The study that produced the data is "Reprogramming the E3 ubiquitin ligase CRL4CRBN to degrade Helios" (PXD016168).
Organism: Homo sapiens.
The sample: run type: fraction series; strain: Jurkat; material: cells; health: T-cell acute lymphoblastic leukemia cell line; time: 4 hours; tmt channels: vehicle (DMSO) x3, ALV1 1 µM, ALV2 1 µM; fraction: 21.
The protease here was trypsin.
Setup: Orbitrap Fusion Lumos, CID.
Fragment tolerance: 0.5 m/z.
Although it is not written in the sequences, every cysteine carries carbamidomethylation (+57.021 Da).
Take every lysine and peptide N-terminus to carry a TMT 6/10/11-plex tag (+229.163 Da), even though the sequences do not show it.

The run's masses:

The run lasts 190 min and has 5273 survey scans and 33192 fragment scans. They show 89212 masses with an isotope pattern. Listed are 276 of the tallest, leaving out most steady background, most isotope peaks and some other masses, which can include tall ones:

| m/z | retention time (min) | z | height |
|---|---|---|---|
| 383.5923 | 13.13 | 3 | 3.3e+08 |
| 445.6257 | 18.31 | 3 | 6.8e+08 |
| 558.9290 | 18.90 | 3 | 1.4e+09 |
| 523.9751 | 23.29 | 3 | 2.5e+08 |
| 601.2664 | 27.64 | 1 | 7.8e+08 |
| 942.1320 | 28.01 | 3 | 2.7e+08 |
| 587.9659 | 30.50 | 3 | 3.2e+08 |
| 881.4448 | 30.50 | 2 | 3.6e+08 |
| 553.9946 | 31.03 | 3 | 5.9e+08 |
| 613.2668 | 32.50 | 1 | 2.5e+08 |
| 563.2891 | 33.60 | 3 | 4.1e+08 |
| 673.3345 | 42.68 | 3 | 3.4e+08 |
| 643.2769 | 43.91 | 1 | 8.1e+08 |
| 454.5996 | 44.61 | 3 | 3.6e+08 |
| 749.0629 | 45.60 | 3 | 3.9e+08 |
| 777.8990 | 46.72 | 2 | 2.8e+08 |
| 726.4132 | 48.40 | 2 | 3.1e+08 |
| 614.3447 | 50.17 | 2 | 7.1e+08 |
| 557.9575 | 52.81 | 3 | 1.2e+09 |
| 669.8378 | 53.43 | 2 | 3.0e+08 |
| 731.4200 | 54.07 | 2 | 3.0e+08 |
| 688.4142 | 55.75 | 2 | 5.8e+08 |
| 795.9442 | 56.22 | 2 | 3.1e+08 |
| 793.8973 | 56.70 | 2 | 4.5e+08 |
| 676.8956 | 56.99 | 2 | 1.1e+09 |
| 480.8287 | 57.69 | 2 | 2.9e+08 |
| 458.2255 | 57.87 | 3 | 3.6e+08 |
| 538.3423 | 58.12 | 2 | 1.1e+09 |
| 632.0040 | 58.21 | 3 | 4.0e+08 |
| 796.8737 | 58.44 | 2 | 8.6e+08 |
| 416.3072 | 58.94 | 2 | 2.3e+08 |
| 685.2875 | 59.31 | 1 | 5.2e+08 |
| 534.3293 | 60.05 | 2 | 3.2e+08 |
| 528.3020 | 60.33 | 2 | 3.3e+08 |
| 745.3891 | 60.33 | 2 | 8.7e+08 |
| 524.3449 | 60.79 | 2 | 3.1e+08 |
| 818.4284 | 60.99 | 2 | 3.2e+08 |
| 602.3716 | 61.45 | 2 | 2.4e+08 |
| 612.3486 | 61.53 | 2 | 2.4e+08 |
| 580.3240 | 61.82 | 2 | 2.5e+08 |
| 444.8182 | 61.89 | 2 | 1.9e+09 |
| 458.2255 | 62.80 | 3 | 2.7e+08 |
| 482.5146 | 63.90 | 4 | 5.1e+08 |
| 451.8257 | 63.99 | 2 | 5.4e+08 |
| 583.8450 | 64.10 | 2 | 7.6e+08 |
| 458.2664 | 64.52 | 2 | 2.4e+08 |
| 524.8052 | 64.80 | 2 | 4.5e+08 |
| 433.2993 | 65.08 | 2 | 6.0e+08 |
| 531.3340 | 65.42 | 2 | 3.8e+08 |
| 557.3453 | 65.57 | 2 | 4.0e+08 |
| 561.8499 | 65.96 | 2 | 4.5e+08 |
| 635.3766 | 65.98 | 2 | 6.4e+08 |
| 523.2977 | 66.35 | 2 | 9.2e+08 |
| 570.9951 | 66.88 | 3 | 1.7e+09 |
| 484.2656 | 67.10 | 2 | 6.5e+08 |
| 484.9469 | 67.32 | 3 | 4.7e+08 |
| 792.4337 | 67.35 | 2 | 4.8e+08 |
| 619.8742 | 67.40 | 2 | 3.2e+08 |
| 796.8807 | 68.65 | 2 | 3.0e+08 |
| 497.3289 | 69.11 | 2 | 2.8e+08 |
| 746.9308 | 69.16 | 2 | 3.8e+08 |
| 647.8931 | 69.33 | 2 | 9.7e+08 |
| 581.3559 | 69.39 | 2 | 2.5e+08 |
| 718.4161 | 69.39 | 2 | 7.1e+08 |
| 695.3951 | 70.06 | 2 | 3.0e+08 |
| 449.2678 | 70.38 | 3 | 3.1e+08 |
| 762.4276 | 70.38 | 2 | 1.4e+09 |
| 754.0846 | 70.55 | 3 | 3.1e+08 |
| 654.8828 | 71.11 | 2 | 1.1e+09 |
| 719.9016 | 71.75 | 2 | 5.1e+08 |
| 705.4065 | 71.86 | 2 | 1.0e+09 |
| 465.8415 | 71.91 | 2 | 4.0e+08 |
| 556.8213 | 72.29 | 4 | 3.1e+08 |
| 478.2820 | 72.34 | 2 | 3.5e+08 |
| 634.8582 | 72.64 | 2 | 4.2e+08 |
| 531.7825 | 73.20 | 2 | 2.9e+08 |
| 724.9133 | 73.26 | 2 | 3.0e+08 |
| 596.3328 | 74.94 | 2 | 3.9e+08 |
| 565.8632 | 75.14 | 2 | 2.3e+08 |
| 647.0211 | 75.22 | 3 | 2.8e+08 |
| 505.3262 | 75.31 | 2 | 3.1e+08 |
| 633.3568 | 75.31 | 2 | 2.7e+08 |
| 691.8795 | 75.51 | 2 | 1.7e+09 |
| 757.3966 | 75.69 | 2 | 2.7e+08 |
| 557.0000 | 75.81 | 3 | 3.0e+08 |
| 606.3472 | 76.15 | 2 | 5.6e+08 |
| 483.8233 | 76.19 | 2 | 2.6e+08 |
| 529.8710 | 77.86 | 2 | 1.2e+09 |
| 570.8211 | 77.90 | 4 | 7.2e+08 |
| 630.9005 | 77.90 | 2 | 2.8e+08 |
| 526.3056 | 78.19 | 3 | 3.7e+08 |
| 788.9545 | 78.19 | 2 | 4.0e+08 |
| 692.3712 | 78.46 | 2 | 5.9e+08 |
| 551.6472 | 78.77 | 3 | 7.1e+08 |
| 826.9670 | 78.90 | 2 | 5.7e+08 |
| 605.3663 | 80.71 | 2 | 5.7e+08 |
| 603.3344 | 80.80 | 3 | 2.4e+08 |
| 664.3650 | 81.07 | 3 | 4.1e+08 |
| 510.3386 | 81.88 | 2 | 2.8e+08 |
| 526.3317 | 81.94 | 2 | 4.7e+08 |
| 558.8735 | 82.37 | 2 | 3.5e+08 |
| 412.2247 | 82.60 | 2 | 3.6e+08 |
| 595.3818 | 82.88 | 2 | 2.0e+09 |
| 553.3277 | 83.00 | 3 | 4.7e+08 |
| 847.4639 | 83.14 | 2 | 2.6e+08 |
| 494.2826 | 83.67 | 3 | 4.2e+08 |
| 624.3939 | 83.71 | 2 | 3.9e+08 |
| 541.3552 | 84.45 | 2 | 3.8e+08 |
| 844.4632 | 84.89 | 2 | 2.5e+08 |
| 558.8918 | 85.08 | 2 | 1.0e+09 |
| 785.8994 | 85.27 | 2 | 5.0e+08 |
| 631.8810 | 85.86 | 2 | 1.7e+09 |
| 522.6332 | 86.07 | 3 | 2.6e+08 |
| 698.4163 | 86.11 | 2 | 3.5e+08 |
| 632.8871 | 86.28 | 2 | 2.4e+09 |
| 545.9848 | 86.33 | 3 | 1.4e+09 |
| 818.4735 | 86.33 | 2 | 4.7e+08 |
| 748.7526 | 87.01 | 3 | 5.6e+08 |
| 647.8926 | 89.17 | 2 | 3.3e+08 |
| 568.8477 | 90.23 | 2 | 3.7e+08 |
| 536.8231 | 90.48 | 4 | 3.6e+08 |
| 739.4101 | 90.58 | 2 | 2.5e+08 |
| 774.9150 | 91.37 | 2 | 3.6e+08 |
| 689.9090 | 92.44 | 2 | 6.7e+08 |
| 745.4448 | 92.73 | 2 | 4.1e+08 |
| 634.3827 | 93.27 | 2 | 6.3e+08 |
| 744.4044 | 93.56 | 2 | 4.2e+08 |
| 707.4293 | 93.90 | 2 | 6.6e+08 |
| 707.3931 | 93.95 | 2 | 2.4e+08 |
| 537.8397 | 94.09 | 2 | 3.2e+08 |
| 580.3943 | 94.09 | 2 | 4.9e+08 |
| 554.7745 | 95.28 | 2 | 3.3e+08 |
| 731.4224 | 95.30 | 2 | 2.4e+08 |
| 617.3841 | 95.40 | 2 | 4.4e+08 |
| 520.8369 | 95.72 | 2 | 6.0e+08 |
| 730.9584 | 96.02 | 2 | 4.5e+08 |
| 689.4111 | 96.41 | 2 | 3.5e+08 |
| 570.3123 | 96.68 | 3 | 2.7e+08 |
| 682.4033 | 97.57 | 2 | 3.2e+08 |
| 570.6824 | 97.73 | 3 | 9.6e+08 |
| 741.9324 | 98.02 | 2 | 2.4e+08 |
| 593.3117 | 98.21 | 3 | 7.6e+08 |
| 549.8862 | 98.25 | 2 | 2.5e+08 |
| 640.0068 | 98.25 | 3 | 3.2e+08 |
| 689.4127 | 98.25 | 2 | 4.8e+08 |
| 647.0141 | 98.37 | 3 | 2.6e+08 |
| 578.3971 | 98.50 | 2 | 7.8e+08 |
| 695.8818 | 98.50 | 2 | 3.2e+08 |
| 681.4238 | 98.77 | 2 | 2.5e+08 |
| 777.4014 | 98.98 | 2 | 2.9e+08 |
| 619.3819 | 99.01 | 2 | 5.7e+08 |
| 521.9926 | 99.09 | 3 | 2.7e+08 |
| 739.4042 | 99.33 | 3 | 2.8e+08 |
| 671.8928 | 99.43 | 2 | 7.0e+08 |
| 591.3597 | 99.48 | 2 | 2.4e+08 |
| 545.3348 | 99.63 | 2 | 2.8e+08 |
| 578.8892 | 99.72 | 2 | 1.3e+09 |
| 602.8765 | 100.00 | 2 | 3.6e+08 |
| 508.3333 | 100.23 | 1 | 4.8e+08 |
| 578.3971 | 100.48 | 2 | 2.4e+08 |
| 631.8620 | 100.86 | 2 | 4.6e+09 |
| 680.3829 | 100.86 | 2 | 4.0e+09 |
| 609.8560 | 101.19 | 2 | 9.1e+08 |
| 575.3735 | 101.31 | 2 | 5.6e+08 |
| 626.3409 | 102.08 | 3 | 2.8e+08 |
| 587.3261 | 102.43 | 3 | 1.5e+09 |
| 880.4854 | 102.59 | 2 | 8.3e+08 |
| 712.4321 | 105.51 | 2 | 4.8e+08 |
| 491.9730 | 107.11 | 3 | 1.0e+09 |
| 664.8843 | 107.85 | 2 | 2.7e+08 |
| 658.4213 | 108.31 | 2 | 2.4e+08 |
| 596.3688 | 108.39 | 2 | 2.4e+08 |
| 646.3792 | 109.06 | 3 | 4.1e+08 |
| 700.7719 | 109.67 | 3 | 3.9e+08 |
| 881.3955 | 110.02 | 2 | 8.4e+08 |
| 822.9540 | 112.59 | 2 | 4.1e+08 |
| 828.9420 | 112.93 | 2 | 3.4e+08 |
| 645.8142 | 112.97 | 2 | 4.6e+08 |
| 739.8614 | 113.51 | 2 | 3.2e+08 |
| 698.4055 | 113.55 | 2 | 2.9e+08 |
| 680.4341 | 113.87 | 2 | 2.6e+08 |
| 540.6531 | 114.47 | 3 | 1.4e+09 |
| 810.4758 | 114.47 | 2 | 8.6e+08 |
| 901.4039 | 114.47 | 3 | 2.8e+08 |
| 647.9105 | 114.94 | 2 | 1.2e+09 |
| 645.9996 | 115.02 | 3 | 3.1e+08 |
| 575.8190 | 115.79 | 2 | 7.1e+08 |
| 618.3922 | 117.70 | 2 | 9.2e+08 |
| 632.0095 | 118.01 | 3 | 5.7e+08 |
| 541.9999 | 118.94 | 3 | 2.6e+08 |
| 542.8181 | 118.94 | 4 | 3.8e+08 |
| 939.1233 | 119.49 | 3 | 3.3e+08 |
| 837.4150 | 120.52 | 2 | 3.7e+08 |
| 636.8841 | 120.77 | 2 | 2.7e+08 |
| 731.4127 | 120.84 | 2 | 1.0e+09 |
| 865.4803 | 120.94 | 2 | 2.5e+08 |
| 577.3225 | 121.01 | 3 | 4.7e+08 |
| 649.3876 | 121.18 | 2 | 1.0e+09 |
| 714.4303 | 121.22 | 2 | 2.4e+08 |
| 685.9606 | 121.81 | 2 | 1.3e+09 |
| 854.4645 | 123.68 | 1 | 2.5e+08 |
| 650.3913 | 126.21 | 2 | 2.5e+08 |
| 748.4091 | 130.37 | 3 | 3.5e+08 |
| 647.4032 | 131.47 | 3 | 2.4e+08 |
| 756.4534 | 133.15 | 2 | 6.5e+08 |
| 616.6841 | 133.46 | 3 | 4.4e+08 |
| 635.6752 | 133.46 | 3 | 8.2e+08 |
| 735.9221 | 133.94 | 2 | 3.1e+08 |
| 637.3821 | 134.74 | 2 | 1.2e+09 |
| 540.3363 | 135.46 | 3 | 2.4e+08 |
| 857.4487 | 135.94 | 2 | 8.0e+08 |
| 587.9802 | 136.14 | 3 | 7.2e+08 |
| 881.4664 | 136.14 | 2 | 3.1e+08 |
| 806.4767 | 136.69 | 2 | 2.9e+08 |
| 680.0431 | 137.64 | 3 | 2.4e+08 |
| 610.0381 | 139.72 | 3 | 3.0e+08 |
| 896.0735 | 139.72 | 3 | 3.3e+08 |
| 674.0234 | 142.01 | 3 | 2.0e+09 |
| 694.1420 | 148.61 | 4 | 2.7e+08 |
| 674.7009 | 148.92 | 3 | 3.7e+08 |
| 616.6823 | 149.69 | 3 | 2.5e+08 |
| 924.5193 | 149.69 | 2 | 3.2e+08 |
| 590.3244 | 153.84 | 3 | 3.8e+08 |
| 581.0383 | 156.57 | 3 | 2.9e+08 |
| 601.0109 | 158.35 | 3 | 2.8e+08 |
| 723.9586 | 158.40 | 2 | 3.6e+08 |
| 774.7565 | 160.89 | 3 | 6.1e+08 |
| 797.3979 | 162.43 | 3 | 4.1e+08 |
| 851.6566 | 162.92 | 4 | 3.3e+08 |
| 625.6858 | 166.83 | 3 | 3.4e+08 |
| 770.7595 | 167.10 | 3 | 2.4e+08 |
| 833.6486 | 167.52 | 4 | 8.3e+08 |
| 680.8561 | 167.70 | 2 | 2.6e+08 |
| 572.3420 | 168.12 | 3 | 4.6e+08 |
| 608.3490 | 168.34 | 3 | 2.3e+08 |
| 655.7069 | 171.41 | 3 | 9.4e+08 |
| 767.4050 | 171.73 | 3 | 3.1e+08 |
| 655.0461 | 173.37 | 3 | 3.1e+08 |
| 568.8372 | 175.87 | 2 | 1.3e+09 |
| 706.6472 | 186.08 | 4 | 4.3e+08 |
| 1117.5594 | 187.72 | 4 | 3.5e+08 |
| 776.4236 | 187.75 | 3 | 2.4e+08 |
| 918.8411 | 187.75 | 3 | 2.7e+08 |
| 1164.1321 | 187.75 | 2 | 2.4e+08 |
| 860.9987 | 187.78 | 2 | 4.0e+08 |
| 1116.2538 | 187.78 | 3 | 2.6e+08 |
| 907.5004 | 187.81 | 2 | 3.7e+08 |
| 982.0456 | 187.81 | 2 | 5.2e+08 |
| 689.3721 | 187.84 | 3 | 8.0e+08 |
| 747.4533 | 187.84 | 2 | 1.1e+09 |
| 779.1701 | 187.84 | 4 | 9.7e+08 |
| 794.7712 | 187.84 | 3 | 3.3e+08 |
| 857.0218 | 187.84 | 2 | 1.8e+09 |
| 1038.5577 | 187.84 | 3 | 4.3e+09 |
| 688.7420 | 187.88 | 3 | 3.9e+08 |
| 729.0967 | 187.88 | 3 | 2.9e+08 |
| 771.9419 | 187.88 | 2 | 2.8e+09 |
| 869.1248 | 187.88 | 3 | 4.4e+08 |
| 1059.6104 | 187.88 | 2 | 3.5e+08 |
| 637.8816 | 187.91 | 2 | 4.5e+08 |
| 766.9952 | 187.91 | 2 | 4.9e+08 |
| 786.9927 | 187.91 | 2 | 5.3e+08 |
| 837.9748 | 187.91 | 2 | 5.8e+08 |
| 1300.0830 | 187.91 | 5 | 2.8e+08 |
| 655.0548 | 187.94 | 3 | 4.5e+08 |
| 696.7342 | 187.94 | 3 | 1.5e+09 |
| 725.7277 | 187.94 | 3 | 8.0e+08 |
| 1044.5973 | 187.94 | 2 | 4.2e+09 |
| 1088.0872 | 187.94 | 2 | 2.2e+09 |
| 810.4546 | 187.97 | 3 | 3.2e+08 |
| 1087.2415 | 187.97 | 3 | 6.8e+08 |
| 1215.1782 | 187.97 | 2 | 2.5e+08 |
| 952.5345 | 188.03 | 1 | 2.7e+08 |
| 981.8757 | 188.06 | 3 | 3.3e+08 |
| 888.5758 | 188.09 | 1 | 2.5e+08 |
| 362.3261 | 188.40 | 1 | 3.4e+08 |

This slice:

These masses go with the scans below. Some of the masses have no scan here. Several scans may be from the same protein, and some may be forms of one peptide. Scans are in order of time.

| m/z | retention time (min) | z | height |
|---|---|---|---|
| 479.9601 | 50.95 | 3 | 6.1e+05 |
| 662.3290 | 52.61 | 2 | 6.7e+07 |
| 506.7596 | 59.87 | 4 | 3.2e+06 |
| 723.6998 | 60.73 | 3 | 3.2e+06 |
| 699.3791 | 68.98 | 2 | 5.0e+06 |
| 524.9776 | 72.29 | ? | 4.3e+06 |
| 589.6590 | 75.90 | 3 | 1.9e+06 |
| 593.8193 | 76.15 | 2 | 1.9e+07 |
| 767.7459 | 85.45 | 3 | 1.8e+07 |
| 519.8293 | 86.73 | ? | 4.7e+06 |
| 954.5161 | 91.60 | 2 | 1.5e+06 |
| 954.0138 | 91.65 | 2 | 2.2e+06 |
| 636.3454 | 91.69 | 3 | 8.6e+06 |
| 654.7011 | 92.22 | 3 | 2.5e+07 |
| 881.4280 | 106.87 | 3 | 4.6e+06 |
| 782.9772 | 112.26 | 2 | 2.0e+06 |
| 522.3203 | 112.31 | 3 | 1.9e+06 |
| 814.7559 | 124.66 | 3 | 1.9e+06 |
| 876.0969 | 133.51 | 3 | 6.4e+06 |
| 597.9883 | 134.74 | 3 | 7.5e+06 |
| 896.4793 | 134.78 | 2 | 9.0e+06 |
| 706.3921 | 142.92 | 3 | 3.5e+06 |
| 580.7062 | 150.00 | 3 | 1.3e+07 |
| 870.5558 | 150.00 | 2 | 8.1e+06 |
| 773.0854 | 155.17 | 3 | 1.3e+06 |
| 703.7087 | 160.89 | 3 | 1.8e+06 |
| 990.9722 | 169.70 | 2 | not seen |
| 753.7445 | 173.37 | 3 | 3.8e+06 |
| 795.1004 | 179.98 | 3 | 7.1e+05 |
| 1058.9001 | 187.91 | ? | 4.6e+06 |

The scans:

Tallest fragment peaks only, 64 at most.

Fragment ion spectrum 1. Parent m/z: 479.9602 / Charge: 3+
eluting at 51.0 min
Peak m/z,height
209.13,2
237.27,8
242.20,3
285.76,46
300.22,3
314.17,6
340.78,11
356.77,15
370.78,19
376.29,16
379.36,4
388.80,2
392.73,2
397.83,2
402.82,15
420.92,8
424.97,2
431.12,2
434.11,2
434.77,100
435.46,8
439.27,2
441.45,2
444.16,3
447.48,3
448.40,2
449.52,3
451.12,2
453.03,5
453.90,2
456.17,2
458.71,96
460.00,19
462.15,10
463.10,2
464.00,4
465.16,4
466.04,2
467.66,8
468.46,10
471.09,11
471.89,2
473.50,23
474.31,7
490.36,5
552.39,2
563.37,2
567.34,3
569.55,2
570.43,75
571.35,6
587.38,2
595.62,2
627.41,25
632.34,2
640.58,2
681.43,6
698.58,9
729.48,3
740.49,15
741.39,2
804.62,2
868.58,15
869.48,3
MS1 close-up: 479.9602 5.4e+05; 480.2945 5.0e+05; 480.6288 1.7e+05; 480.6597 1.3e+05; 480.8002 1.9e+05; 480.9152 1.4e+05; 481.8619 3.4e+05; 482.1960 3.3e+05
Annotation: y1 +K (376.29); y2 +P (473.50); y2^2 (237.27); y3 +P (570.43); y3^2 (285.76); y4 +Q (698.58); b2 +LM[Oxidation] (490.36); b3 +H (627.41); b4 +I (740.49); b4^2 (370.78); b5 +Q (868.58); b5^2 (434.77); y4-NH3 (681.43); y2 isotope (474.31); y3 isotope (571.35); b4 isotope (741.39); b5 isotope (869.48)
Proposed sequence: LM[Oxidation]HIQPPK (high, 99%)
From: Mediator of RNA polymerase II transcription subunit 19 (MED19, A0JLT2)

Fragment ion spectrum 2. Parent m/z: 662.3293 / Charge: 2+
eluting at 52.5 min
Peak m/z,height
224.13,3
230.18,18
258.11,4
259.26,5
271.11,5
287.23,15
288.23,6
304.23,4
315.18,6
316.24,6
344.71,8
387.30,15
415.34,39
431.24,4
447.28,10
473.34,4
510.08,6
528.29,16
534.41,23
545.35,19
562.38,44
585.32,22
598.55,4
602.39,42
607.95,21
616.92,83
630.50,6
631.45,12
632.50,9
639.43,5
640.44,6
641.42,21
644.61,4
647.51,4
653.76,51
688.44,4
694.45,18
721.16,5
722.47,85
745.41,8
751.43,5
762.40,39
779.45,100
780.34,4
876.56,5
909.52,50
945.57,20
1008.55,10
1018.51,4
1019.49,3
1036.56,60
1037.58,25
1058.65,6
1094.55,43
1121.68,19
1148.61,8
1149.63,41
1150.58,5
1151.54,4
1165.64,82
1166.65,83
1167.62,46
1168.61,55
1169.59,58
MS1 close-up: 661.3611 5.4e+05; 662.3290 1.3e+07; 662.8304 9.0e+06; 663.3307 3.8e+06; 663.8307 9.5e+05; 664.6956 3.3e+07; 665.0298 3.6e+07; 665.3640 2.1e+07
Annotation: y5 (602.39); y6 +C (762.40); y7 +F (909.52); y8 +Q (1037.58); b1 +G (287.23); b2 +Q (415.34); b3 +F (562.38); b4 +C (722.47); b5 +G (779.45); b6 +P (876.56); b7 +C (1036.56); b8 +L (1149.63); y3-NH3 (431.24); y4-NH3 (528.29); y5-NH3 (585.32); y6-NH3 (745.41); b7-H2O (1018.51); a1 (259.26); a2 (387.30); a3 (534.41); a4 (694.45); a5 (751.43); a7 (1008.55); y4 or b3-NH3 (545.35); precursor-H2O^2 (653.76); b5 isotope (780.34); b8 isotope (1150.58)
Proposed sequence: GQFCGPCLR (high, 99%)
From: Cell division cycle-associated 7-like protein (CDCA7L, Q96GN5) (or a close relative)

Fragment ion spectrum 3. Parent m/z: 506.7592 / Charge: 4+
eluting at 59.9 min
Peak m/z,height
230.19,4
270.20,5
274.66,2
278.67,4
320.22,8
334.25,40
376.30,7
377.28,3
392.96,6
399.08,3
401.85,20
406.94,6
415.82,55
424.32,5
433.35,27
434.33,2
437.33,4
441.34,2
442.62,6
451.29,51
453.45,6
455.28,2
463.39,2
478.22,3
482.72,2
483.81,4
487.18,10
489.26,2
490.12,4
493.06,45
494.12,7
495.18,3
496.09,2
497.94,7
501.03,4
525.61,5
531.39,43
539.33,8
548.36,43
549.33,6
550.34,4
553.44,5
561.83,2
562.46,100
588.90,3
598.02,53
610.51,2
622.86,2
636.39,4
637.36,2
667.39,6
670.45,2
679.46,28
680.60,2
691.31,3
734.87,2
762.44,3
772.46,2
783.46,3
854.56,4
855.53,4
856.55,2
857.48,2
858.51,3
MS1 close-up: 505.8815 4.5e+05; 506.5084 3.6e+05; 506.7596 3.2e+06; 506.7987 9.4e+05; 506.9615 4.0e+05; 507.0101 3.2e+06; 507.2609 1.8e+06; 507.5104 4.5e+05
Annotation: nothing assigned
Proposed sequence: no peptide assigned

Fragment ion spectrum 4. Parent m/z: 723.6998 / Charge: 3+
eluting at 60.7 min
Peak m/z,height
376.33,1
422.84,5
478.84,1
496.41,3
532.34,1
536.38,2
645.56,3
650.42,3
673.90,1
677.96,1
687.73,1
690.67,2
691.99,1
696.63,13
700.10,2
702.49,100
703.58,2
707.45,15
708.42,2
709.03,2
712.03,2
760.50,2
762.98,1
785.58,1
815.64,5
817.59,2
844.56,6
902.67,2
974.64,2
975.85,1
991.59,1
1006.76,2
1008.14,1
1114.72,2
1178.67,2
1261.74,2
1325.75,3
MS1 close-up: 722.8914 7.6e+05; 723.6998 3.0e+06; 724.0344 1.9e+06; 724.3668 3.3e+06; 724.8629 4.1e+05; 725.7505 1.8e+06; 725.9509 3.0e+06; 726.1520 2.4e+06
Annotation: y1 +K (376.33); y2 +C (536.38); y3 +N (650.42); y4 +G (707.45); y5 +H (844.56); y5^2 (422.84); y6 +F (991.59); y6^2 (496.41); b3 +TSN (532.34); b4 +I (645.56); b5 +G (702.49); b6 +L (815.64); b7 +S (902.67); b9 +M[Oxidation]E (1178.67); b10 +F (1325.75); b5 isotope (703.58); y4 isotope (708.42)
Proposed sequence: TSNIGLSM[Oxidation]EFHGNCK (high, 99%)
From: Exportin-4 (XPO4, Q9C0E2)

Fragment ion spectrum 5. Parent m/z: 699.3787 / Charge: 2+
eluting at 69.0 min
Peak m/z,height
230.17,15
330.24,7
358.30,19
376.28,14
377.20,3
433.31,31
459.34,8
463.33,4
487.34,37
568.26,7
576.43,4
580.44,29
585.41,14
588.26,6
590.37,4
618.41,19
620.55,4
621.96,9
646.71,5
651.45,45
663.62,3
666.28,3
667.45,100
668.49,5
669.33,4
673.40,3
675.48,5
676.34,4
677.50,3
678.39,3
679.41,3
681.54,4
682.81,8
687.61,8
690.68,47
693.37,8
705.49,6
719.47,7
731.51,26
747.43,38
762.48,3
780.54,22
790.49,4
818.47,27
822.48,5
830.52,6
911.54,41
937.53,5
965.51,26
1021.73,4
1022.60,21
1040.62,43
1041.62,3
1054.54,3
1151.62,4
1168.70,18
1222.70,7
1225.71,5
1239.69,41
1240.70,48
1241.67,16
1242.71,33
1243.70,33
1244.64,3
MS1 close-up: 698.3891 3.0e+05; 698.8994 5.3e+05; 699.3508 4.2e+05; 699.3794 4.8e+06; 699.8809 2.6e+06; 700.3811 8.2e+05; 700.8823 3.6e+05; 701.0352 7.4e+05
Annotation: y1 +K (376.28); y2 +G (433.31); y3 +F (580.44); y4 +A (651.45); y5 +E (780.54); y6 +M (911.54); y7 +E (1040.62); b1 +Q (358.30); b2 +E (487.34); b3 +M (618.41); b4 +E (747.43); b5 +A (818.47); b6 +F (965.51); y5-H2O (762.48); a1 (330.24); a2 (459.34); a3 (590.37); a4 (719.47); a5 (790.49); a6 (937.53); b7 or y7-H2O (1022.60); precursor-H2O^2 (690.68); y1 isotope (377.20); y7 isotope (1041.62)
Proposed sequence: QEMEAFGK (high, 99%)
From: Spectrin beta chain, non-erythrocytic 2 (SPTBN2, O15020)

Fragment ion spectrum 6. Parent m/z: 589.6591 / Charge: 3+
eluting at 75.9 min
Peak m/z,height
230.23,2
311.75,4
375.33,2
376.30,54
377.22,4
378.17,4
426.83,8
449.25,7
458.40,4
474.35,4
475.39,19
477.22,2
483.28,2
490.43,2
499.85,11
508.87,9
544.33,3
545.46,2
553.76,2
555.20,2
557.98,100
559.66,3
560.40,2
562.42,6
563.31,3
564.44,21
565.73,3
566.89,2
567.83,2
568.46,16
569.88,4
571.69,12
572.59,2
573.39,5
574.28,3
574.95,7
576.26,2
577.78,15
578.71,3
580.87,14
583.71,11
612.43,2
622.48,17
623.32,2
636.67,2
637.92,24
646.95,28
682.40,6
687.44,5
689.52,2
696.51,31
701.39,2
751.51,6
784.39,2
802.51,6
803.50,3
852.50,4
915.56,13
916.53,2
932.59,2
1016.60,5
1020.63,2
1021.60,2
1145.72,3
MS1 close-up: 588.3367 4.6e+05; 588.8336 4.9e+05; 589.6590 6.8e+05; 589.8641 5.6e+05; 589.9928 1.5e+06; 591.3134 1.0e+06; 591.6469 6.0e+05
Annotation: y1 +K (376.30); y2 +V (475.39); y3 +M[Oxidation] (622.48); y3^2 (311.75); y4 +E (751.51); y5 +T (852.50); y5^2 (426.83); y6^2 +L (483.28); b4 (701.39); b5 +T (802.51); b6 +L (915.56); b7 +T (1016.60); b7^2 (508.87); b8 +E (1145.72); b8^2 (573.39); b9^2 +M[Oxidation] (646.95); b10^2 +V (696.51); b7-H2O^2 (499.85); b8-H2O^2 (564.44); b9-H2O^2 (637.92); b10-H2O^2 (687.44); a3 (544.33); precursor-H2O^3 (583.71); y1 isotope (377.22); y3 isotope (623.32); b5 isotope (803.50); b6 isotope (916.53)
Proposed sequence: VDQETLTEM[Oxidation]VK (high, 99%)
From: LanC-like protein 2 (LANCL2, Q9NS86)

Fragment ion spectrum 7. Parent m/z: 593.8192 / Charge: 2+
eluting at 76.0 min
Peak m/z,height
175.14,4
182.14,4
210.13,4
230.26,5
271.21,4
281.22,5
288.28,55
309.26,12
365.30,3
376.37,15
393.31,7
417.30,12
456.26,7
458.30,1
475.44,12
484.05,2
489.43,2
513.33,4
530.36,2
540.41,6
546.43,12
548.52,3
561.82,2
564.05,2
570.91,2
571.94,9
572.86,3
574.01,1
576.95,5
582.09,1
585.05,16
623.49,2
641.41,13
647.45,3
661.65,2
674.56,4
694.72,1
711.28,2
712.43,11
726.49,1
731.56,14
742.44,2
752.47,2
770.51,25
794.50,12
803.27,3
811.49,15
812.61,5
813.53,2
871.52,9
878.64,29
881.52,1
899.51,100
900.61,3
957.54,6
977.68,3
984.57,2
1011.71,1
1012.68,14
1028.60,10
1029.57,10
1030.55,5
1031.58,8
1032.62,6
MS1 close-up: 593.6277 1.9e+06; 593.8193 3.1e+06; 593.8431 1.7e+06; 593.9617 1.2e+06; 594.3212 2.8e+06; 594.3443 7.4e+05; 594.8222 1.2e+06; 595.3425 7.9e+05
Annotation: y1 +R (175.14); y2 +L (288.28); y3 +E (417.30); y4 +E (546.43); y5 +T (647.45); y6 +F (794.50); b1 +Y (393.31); b2 +F (540.41); b3 +T (641.41); b4 +E (770.51); b5 +E (899.51); b6 +L (1012.68); y2-NH3 (271.21); b4-H2O (752.47); b5-H2O (881.52); a1 (365.30); a4 (742.44); a5 (871.52); precursor-H2O^2 (585.05); b5 isotope (900.61)
Proposed sequence: YFTEELR (high, 99%)
From: Cell division cycle-associated 7-like protein (CDCA7L, Q96GN5)

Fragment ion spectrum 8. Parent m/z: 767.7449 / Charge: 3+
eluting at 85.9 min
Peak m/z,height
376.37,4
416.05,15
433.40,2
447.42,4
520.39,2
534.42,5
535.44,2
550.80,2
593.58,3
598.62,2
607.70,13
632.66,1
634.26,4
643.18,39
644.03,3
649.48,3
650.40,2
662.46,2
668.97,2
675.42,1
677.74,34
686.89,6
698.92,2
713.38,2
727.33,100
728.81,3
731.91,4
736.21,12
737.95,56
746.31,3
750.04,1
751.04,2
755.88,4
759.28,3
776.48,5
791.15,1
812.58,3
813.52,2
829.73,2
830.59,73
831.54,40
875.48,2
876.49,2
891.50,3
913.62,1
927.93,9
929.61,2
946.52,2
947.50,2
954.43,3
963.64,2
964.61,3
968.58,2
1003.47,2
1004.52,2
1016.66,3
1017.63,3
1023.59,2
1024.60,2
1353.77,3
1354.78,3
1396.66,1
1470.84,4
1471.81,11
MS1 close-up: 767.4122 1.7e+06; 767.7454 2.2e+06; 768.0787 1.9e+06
Annotation: y11 (929.61); y15^2 (607.70); y16^2 +A (643.18); b3 +M[Oxidation]QE (634.26); b5 +AA (776.48); b13^2 (686.89); b5-NH3 (759.28); b13-H2O (1354.78); b14-H2O^2 (713.38)
Proposed sequence: M[Oxidation]QEAAAVAAAAAAAAAAAVGSVGR (very low, 35%)
From: Forkhead box protein B2 (FOXB2, Q5VYV0), if the peptide is right

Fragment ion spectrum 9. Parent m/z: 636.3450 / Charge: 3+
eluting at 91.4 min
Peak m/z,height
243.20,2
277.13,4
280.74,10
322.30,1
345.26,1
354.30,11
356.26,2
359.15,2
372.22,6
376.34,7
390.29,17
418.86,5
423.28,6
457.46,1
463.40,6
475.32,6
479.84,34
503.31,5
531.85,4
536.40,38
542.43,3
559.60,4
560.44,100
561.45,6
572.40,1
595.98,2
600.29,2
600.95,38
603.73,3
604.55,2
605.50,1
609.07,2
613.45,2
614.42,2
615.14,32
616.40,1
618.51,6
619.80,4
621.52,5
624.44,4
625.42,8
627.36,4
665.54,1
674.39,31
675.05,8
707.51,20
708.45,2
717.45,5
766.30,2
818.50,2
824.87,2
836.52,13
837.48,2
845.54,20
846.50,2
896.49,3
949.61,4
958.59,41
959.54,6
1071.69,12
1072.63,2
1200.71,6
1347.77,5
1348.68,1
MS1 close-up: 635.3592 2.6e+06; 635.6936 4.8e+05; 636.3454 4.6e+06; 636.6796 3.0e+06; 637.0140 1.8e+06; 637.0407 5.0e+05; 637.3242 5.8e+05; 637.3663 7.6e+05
Annotation: y1 +K (376.34); y2 +S (463.40); y3 +P (560.44); y3^2 (280.74); y4 +M[Oxidation] (707.51); y4^2 (354.30); y5 +E (836.52); y5^2 (418.86); y6 +L (949.61); y6^2 (475.32); y7^2 +I (531.85); b4 (618.51); b5 +V (717.45); b6 +Q (845.54); b6^2 (423.28); b7 +I (958.59); b7^2 (479.84); b8 +L (1071.69); b8^2 (536.40); b9 +E (1200.71); b9^2 (600.95); b10 +M[Oxidation] (1347.77); b10^2 (674.39); y3-H2O (542.43); b2-H2O (356.26); y3 isotope (561.45); y4 isotope (708.45); y5 isotope (837.48); b6 isotope (846.50); b7 isotope (959.54); b8 isotope (1072.63); b10 isotope (1348.68)
Proposed sequence: GSDEVQILEM[Oxidation]PSK (high, 99%)
From: Guanine nucleotide-binding protein subunit beta-like protein 1 (GNB1L, Q9BYB4)

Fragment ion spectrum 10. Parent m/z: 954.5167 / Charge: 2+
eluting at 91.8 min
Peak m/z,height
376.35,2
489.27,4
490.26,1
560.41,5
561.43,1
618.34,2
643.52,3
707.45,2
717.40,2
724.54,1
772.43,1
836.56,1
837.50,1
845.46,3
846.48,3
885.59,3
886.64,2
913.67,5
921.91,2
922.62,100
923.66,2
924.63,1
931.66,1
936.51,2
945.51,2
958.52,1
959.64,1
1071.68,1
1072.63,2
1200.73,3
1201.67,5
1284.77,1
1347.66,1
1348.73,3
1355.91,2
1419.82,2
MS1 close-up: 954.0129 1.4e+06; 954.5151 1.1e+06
Annotation: y1 +K (376.35); y3 +PS (560.41); y4 +M[Oxidation] (707.45); b3 +GSD (489.27); b4 +E (618.34); b5 +V (717.40); b6 +Q (845.46); b7 +I (958.52); b8 +L (1071.68); b9 +E (1200.73); b10 +M[Oxidation] (1347.66); b3 isotope (490.26); y3 isotope (561.43)
Proposed sequence: GSDEVQILEM[Oxidation]PSK via the M+1 peak (fairly high, 90%)
From: Guanine nucleotide-binding protein subunit beta-like protein 1 (GNB1L, Q9BYB4)

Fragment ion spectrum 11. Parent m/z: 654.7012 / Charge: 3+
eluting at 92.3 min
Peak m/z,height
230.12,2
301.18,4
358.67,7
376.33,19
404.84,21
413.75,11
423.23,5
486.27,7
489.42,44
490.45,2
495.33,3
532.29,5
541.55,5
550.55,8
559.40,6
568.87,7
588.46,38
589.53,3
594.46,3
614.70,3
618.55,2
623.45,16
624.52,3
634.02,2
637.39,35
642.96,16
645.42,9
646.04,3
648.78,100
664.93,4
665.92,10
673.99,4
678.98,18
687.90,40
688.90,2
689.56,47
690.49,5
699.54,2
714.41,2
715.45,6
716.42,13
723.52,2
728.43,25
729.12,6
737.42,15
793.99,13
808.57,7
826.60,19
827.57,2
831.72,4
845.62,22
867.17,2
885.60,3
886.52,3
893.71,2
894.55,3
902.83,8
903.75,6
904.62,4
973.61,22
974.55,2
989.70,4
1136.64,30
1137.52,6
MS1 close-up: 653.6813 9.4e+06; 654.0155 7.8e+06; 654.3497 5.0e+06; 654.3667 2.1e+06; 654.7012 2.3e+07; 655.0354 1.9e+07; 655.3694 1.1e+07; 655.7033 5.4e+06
Annotation: y1 +K (376.33); y2 +L (489.42); y3 +V (588.46); y4 +T (689.56); y5 +H (826.60); y5^2 (413.75); y6 +Y (989.70); y6^2 (495.33); y7^2 +Q (559.40); y12^2 (831.72); b1 +A (301.18); b3 +AC (532.29); b4 +I (645.42); b5 +A (716.42); b6 +E (845.62); b6^2 (423.23); b7 +Q (973.61); b8 +Y (1136.64); b8^2 (568.87); b9^2 +H (637.39); b10^2 +T (687.90); b11^2 +V (737.42); b12^2 +L (793.99); y5-H2O (808.57); b10-H2O^2 (678.98); b11-H2O^2 (728.43); precursor-H2O^3 (648.78); y2 isotope (490.45); y3 isotope (589.53); y4 isotope (690.49); b7 isotope (974.55); b8 isotope (1137.52)
Proposed sequence: AACIAEQYHTVLK (high, 99%)
From: Kinesin-like protein KIF20A (KIF20A, O95235)

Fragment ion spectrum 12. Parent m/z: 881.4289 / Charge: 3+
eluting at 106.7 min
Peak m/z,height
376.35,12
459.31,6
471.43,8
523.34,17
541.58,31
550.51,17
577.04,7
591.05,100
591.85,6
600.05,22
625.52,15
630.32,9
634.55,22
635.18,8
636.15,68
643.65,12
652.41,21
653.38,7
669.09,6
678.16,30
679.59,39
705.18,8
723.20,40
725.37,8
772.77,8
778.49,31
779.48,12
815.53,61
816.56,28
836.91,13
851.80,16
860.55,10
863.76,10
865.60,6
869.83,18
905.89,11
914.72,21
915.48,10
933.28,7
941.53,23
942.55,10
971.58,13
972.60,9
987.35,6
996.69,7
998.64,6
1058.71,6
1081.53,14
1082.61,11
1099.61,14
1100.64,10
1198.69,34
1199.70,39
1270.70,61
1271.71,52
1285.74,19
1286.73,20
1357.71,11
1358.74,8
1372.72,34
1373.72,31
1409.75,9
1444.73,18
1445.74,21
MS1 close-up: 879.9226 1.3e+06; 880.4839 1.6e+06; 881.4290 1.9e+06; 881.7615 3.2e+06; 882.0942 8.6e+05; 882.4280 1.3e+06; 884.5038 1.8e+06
Annotation: y1 +K (376.35); y2 +M[Oxidation] (523.34); y3 +E (652.41); y4 +Y (815.53); y6 +GV (971.58); y7 +S (1058.71); y9 +PD (1270.70); y9^2 (636.15); y10 +S (1357.71); y10^2 (679.59); y11 +S (1444.73); y11^2 (723.20); y12^2 +V (772.77); y14^2 +GT (851.80); y15^2 +Y (933.28); b5 (778.49); b6 +Y (941.53); b6^2 (471.43); b7 +G (998.64); b8 +T (1099.61); b8^2 (550.51); b9 +V (1198.69); b9^2 (600.05); b10 +S (1285.74); b10^2 (643.65); b11 +S (1372.72); b16^2 (914.72); b8-H2O (1081.53); b11-H2O^2 (678.16); y3 isotope (653.38); b5 isotope (779.48); y4 isotope (816.56); b6 isotope (942.55); y6 isotope (972.60); b8 isotope (1100.64); y9 isotope (1271.71); y10 isotope (1358.74); b11 isotope (1373.72)
Proposed sequence: DTQGFYGTVSSPDSGVYEM[Oxidation]K (high, 99%)
From: Protein mono-ADP-ribosyltransferase PARP14 (PARP14, Q460N5)

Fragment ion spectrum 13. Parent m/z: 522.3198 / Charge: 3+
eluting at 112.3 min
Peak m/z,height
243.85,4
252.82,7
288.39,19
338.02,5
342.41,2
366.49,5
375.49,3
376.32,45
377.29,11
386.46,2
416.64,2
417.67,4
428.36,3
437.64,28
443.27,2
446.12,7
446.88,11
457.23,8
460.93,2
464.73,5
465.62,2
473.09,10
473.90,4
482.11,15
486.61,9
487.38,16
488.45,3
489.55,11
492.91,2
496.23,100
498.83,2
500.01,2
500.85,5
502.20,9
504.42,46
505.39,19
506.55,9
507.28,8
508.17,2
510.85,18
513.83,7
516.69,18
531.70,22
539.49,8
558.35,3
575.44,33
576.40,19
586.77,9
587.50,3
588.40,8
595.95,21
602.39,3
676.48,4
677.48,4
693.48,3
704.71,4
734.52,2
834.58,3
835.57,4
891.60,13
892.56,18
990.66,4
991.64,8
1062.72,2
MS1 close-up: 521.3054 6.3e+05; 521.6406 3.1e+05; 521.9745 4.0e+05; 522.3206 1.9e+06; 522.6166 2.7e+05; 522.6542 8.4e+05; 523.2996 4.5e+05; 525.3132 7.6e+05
Annotation: y1 +K (376.32); y2 +Q (504.42); y2^2 (252.82); y3 +A (575.44); y3^2 (288.39); y5^2 +GV (366.49); y8^2 +LGT (502.20); b4 (676.48); b6 +GT (834.58); b7 +G (891.60); b8 +V (990.66); b8^2 (496.23); b9^2 +A (531.70); precursor-H2O^3 (516.69); y1 isotope (377.29); y2 isotope (505.39)
Proposed sequence: LYGLGTGVAQK (high, 99%)
From: CCR4-NOT transcription complex subunit 8 (CNOT8, Q9UFF9)

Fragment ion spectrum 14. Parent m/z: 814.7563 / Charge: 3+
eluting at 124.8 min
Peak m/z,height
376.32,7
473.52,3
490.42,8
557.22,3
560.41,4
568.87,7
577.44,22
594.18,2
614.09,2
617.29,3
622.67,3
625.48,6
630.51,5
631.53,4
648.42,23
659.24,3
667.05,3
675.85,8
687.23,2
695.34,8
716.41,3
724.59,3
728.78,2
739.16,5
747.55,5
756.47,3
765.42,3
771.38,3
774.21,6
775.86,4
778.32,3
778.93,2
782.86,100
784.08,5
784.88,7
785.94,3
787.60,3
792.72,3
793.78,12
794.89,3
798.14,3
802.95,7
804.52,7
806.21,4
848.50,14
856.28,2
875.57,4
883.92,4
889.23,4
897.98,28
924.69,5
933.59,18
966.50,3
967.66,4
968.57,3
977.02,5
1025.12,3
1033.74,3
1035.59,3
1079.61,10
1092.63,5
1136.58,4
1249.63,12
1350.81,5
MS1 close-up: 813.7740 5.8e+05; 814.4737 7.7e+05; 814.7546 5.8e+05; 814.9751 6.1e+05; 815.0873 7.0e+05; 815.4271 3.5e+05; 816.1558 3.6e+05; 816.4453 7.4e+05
Annotation: y1 +K (376.32); y2 +N (490.42); y3 +S (577.44); y4 +A (648.42); y5 +V (747.55); y6 +G (804.52); y7 +A (875.57); y8 +C (1035.59); y9 +G (1092.63); y13^2 (739.16); y14^2 +Q (802.95); b6 (966.50); b7 +L (1079.61); b8 +G (1136.58); b9 +L (1249.63); b9^2 (625.48); b10 +T (1350.81); b10^2 (675.85); b14^2 (848.50); b15^2 +V (897.98); b16^2 +A (933.59); b17^2 +S (977.02); y3-NH3 (560.41); y4-H2O (630.51)
Proposed sequence: EAMYNQLGLTGCAGVASNK (high, 99%)
From: DNA polymerase iota (POLI, Q9UNA4)

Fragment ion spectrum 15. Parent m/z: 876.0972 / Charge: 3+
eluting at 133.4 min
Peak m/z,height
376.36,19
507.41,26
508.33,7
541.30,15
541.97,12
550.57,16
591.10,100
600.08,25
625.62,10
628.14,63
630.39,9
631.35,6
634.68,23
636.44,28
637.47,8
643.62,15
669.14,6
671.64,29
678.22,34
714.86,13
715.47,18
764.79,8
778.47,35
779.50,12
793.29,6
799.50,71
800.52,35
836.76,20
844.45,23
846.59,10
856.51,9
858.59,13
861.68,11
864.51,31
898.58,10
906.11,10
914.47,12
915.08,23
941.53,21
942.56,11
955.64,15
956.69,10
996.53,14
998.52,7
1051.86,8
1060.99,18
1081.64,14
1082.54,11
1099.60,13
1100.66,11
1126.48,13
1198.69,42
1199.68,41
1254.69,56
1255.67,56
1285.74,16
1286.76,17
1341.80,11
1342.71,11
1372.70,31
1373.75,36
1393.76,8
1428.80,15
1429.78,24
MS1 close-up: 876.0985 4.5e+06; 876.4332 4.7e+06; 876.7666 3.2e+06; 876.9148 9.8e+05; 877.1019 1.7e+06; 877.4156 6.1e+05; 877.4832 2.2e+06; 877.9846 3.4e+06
Compared with scan 12, this peptide measures about 16.00 Da lighter. Shared peaks include scan 12's b6, b8, b9, b10, b10^2, b11, b16^2 and y1. Shifted by that mass: scan 12's y2 to 507.41, y3 to 636.44, y4 to 799.50, y6 to 955.64, y9 to 1254.69.
Annotation: y1 +K (376.36); y2 +M (507.41); y3 +E (636.44); y4 +Y (799.50); y5 +V (898.58); y6 +G (955.64); y9 +PDS (1254.69); y9^2 (628.14); y10 +S (1341.80); y10^2 (671.64); y11 +S (1428.80); y11^2 (714.86); y12^2 +V (764.79); b4 (631.35); b5 +F (778.47); b6 +Y (941.53); b8 +GT (1099.60); b9 +V (1198.69); b10 +S (1285.74); b10^2 (643.62); b11 +S (1372.70); b13^2 +PD (793.29); b14^2 +S (836.76); b16^2 +GV (914.47); b8-H2O (1081.64); b11-H2O^2 (678.22); y2 isotope (508.33); y3 isotope (637.47); b5 isotope (779.50); y4 isotope (800.52); b6 isotope (942.56); y6 isotope (956.69); b8 isotope (1100.66); y9 isotope (1255.67); y10 isotope (1342.71)
Proposed sequence: DTQGFYGTVSSPDSGVYEMK (high, 99%)
From: Protein mono-ADP-ribosyltransferase PARP14 (PARP14, Q460N5)

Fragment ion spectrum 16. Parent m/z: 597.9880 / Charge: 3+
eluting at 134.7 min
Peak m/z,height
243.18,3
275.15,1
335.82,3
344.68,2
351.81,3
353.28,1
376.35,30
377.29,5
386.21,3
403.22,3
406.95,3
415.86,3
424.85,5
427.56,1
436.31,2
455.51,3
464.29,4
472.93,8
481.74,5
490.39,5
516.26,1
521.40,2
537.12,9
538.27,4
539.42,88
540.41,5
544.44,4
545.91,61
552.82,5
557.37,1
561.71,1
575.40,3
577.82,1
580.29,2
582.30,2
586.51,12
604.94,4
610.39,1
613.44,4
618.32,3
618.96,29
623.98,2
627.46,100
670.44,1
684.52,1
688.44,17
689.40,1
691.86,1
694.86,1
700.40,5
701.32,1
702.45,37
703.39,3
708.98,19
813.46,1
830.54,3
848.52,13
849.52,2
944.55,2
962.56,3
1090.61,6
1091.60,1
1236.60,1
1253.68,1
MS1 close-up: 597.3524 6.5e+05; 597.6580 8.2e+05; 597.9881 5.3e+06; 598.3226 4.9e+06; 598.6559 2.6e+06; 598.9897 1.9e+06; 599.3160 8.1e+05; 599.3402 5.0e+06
Annotation: y1 +K (376.35); y2 +Y (539.42); y3 +Y (702.45); y3^2 (351.81); y6^2 +CNQ (552.82); b1 +F (377.29); b3 +PT (575.40); b4 +L (688.44); b5 +C (848.52); b5^2 (424.85); b6 +N (962.56); b6^2 (481.74); b7 +Q (1090.61); b7^2 (545.91); b8 +Y (1253.68); b8^2 (627.46); y2-H2O (521.40); b7-H2O^2 (537.12); b8-H2O^2 (618.32); y5^2 or b6-H2O^2 (472.93); y2 isotope (540.41); b4 isotope (689.40); y3 isotope (703.39); b5 isotope (849.52); b7 isotope (1091.60)
Proposed sequence: FPTLCNQYYK (high, 99%)
From: Exportin-4 (XPO4, Q9C0E2)

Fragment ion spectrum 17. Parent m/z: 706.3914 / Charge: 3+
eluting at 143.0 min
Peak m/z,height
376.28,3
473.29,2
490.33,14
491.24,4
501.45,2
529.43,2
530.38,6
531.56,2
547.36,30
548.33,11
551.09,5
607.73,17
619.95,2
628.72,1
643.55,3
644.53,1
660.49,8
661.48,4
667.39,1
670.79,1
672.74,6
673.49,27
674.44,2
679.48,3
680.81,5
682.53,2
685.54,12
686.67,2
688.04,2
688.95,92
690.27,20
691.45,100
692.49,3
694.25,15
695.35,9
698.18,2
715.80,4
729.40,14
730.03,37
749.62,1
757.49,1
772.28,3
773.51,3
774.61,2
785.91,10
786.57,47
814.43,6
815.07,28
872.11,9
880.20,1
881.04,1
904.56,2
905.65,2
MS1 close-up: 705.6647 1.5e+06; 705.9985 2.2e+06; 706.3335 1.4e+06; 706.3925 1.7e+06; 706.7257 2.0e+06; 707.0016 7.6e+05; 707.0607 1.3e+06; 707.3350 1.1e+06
Annotation: y1 +K (376.28); y2 +N (490.33); y3 +G (547.36); y4 +I (660.49); y5 +L (773.51); b7^2 (501.45); b9^2 +VI (607.73); b11^2 +ML (729.40); b12^2 +I (785.91); b13^2 +G (814.43); y3-H2O (529.43); y3-NH3 (530.38); y2 isotope (491.24); y3-NH3 isotope (531.56); y3 isotope (548.33); y4 isotope (661.48); y5 isotope (774.61)
Proposed sequence: QHSSSNMVIMLIGNK (high, 99%)
From: Ras-related protein Rab-2B (RAB2B, Q8WUD1)

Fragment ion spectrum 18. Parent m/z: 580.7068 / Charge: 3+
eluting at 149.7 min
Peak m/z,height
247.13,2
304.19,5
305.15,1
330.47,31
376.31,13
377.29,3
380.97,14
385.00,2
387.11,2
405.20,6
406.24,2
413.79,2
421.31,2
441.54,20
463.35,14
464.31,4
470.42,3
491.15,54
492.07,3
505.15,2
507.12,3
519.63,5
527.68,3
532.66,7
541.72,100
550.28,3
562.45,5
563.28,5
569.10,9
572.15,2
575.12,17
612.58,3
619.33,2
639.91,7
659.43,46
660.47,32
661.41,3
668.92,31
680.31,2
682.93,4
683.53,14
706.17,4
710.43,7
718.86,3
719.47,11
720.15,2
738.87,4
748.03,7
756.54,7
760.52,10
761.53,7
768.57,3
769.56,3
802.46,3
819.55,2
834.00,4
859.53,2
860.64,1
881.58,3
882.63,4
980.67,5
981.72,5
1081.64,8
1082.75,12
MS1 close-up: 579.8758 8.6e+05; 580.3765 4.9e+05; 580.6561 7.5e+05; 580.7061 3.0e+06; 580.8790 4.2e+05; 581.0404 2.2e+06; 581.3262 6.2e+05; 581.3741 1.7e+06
Annotation: y1 +K (376.31); y2 +S (463.35); y3 +V (562.45); y4 +P (659.43); y4^2 (330.47); y5 +T (760.52); y5^2 (380.97); y6 +V (859.53); b5 (768.57); b6 +I (881.58); b6^2 (441.54); b7 +V (980.67); b7^2 (491.15); b8 +T (1081.64); b8^2 (541.72); precursor-H2O^3 (575.12); y1 isotope (377.29); y2 isotope (464.31)
Proposed sequence: QPLTVIVTPVSK (high, 99%)
From: E3 ubiquitin-protein ligase Itchy homolog (ITCH, Q96J02)

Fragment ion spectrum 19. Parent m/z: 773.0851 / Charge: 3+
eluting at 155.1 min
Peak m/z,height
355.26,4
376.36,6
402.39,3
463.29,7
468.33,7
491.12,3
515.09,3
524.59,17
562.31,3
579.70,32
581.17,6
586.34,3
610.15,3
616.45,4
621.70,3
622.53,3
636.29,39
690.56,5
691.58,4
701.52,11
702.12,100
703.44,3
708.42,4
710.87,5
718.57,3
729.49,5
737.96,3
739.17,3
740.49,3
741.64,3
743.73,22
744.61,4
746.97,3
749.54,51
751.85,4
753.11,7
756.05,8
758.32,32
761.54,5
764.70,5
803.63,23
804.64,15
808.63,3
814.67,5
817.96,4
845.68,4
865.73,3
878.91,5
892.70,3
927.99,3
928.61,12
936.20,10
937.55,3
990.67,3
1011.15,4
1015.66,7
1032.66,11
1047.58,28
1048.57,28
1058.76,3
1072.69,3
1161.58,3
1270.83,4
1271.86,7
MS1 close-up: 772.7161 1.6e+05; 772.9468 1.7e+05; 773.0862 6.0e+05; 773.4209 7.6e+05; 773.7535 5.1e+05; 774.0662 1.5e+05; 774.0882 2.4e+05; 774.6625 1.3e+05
Annotation: y3 +CQR (463.29); y4 +V (562.31); y8 (1047.58); y8^2 (524.59); y12^2 (758.32); y13^2 +L (814.67); b4 (690.56); b5 +L (803.63); b8^2 +PQE (579.70); b9 +L (1270.83); b9^2 (636.29); b11^2 +PC (764.70); b5 isotope (804.64)
Proposed sequence: HPLILPQELPCDLVCQR (high, 99%)
From: 8-oxo-dGDP phosphatase NUDT18 (NUDT18, Q6ZVK8)

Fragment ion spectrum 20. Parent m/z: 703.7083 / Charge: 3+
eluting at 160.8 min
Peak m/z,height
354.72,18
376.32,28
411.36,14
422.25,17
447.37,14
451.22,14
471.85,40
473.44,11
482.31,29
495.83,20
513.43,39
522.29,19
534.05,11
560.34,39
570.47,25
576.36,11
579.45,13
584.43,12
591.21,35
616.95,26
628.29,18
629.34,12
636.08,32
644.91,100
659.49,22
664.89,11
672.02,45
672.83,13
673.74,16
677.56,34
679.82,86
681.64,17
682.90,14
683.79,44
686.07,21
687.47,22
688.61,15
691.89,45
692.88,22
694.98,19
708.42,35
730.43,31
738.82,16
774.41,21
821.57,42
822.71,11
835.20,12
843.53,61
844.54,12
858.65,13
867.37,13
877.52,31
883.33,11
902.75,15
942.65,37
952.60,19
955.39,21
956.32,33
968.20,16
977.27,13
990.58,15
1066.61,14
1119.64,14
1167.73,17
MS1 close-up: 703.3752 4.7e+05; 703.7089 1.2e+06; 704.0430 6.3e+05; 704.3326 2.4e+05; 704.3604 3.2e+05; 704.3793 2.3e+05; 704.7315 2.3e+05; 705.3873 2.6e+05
Annotation: y4 (482.31); y6 +PE (708.42); y6^2 (354.72); y7 +L (821.57); y7^2 (411.36); y8 +M (952.60); y9 +N (1066.61); y9^2 (534.05); y10 +T (1167.73); y10^2 (584.43); b3 +WNE (659.49); b4 +A (730.43); b5 +L (843.53); b6 +V (942.65); b8^2 +TN (579.45); b9^2 +M (644.91); b13^2 (883.33); b15^2 +VA (968.20); b8-H2O^2 (570.47); b9-H2O^2 (636.08); y7 isotope (822.71); b5 isotope (844.54)
Proposed sequence: WNEALVTNMLPEHVAR (high, 99%)
From: Adenylate cyclase type 3 (ADCY3, O60266)

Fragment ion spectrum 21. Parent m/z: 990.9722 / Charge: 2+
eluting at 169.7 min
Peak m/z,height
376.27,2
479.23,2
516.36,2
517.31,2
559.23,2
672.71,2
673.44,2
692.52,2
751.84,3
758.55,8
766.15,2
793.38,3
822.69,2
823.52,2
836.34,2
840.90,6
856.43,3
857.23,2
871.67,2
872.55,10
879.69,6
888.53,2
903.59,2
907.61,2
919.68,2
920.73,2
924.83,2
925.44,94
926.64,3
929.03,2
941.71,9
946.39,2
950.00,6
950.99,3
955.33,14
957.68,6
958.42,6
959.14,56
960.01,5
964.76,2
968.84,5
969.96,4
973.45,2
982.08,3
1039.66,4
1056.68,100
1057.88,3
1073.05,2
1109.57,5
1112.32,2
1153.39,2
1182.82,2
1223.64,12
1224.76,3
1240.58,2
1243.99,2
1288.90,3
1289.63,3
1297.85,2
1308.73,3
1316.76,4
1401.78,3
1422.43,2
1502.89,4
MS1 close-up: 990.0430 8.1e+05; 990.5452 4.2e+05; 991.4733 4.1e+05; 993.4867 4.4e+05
Annotation: y3 +CWN (479.23); y7 (925.44); y9 +LA (1109.57); y10 +N (1223.64); b5 (758.55); b6 +N (872.55); b8 +LA (1056.68); b10 +PY (1316.76); b12 +DA (1502.89); b8-NH3 (1039.66); a3 (516.36); a7 (957.68); precursor-H2O^2 (982.08); y7 isotope (926.64); b8 isotope (1057.88); y10 isotope (1224.76)
Proposed sequence: EANTLNLAPYDACWN (medium, 65%)
From: Translation initiation factor eIF2B subunit gamma (EIF2B3, Q9NR50), if the peptide is right

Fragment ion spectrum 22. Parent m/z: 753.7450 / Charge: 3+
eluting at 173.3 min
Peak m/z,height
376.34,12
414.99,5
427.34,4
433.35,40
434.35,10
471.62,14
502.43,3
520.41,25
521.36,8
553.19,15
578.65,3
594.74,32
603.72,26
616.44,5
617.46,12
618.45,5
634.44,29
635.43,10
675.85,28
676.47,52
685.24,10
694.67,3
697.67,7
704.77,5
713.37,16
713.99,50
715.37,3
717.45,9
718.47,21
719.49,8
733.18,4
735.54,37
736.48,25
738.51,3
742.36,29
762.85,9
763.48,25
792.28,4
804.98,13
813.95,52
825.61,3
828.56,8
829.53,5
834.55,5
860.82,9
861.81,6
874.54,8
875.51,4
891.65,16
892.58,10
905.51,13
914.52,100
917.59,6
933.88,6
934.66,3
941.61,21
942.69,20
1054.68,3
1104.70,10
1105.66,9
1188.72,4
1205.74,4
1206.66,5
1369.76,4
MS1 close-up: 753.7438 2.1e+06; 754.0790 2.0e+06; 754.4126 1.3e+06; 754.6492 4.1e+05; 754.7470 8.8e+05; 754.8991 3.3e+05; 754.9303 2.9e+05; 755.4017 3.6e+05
Annotation: y1 +K (376.34); y2 +G (433.35); y3 +S (520.41); y4 +N (634.44); y5 +T (735.54); y6 +V (834.55); y7 +G (891.65); y8 +Y (1054.68); y9^2 +T (578.65); b4 (715.37); b5 +L (828.56); b6 +I (941.61); b7 +Y (1104.70); b8 +T (1205.74); b8^2 (603.72); b9^2 +Y (685.24); b10^2 +G (713.37); b11^2 +V (762.85); y3-H2O (502.43); y4-H2O (616.44); y4-NH3 (617.46); y5-H2O (717.45); y5-NH3 (718.47); y7-NH3 (874.54); b8-NH3 (1188.72); b9-H2O^2 (675.85); y2 isotope (434.35); y3 isotope (521.36); y4-NH3 isotope (618.45); y4 isotope (635.43); y5-NH3 isotope (719.49); b5 isotope (829.53); y7-NH3 isotope (875.51); y7 isotope (892.58); b7 isotope (1105.66)
Proposed sequence: GQNWLIYTYGVTNSGK (high, 99%)
From: Kinesin-like protein KIF20A (KIF20A, O95235)

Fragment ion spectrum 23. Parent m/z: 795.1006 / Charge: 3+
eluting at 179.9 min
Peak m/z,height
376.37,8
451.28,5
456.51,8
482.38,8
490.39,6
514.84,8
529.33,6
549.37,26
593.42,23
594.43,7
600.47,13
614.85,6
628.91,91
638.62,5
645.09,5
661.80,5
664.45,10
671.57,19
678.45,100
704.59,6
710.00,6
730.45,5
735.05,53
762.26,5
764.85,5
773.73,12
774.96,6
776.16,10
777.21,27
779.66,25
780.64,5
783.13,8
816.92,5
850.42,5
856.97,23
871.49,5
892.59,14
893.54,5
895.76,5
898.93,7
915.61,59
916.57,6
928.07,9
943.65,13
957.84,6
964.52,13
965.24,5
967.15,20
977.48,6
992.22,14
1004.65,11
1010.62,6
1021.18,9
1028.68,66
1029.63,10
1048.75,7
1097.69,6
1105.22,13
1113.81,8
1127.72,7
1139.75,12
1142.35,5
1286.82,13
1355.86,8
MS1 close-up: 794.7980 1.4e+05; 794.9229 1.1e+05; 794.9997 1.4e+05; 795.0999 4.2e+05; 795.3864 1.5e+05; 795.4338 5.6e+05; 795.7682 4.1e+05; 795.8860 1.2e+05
Annotation: nothing assigned
Proposed sequence: unknown

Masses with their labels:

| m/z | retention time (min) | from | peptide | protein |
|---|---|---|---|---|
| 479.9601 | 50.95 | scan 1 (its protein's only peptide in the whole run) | LM[Oxidation]HIQPPK | MED19 (rests on one peptide) |
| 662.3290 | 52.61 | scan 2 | GQFCGPCLR | CDCA7L (or a close relative) |
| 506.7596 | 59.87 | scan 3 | unassigned | - |
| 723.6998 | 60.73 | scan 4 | TSNIGLSM[Oxidation]EFHGNCK | XPO4 |
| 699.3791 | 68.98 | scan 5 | QEMEAFGK | SPTBN2 |
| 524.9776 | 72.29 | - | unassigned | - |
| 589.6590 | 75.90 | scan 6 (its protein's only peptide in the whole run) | VDQETLTEM[Oxidation]VK | LANCL2 (rests on one peptide) |
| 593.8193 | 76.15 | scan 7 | YFTEELR | CDCA7L |
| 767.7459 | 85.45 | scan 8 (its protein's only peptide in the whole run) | M[Oxidation]QEAAAVAAAAAAAAAAAVGSVGR (only a guess) | FOXB2, if the peptide is right (rests on one peptide) |
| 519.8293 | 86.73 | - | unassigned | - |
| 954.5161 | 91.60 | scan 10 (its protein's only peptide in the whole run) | GSDEVQILEM[Oxidation]PSK via the M+1 peak | GNB1L (rests on one peptide) |
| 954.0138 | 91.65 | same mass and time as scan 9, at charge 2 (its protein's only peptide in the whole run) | GSDEVQILEM[Oxidation]PSK | GNB1L (rests on one peptide) |
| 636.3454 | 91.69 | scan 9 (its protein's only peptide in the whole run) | GSDEVQILEM[Oxidation]PSK | GNB1L (rests on one peptide) |
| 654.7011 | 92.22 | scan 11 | AACIAEQYHTVLK | KIF20A |
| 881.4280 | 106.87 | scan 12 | DTQGFYGTVSSPDSGVYEM[Oxidation]K | PARP14 |
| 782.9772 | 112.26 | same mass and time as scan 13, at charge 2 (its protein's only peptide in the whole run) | LYGLGTGVAQK | CNOT8 (rests on one peptide) |
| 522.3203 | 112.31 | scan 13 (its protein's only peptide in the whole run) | LYGLGTGVAQK | CNOT8 (rests on one peptide) |
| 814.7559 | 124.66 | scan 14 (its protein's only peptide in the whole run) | EAMYNQLGLTGCAGVASNK | POLI (rests on one peptide) |
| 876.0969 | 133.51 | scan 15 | DTQGFYGTVSSPDSGVYEMK | PARP14 |
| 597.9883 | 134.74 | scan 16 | FPTLCNQYYK | XPO4 |
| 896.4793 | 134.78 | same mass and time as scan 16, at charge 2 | FPTLCNQYYK | XPO4 |
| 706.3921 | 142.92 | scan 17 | QHSSSNMVIMLIGNK | RAB2B |
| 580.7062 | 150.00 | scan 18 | QPLTVIVTPVSK | ITCH |
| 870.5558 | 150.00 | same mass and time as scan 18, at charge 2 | QPLTVIVTPVSK | ITCH |
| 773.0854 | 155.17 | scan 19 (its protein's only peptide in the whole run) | HPLILPQELPCDLVCQR | NUDT18 (rests on one peptide) |
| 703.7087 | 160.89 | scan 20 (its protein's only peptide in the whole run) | WNEALVTNMLPEHVAR | ADCY3 (rests on one peptide) |
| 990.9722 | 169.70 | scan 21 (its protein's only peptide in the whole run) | EANTLNLAPYDACWN (uncertain) | EIF2B3, if the peptide is right (rests on one peptide) |
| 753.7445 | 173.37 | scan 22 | GQNWLIYTYGVTNSGK | KIF20A |
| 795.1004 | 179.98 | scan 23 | unassigned | - |
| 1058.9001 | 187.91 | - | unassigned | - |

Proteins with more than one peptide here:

- Scans 2 and 7: 2 peptides of Cell division cycle-associated 7-like protein (CDCA7L, Q96GN5). These scans cover residues 64-70 and 377-385 of its 454 residues. 1 of the peptides could also come from a close relative.
- Scans 4 and 16: 2 peptides of Exportin-4 (XPO4, Q9C0E2). These scans cover residues 173-187 and 973-982 of its 1151 residues.
- Scans 11 and 22: 2 peptides of Kinesin-like protein KIF20A (KIF20A, O95235). These scans cover residues 151-166 and 807-819 of its 890 residues.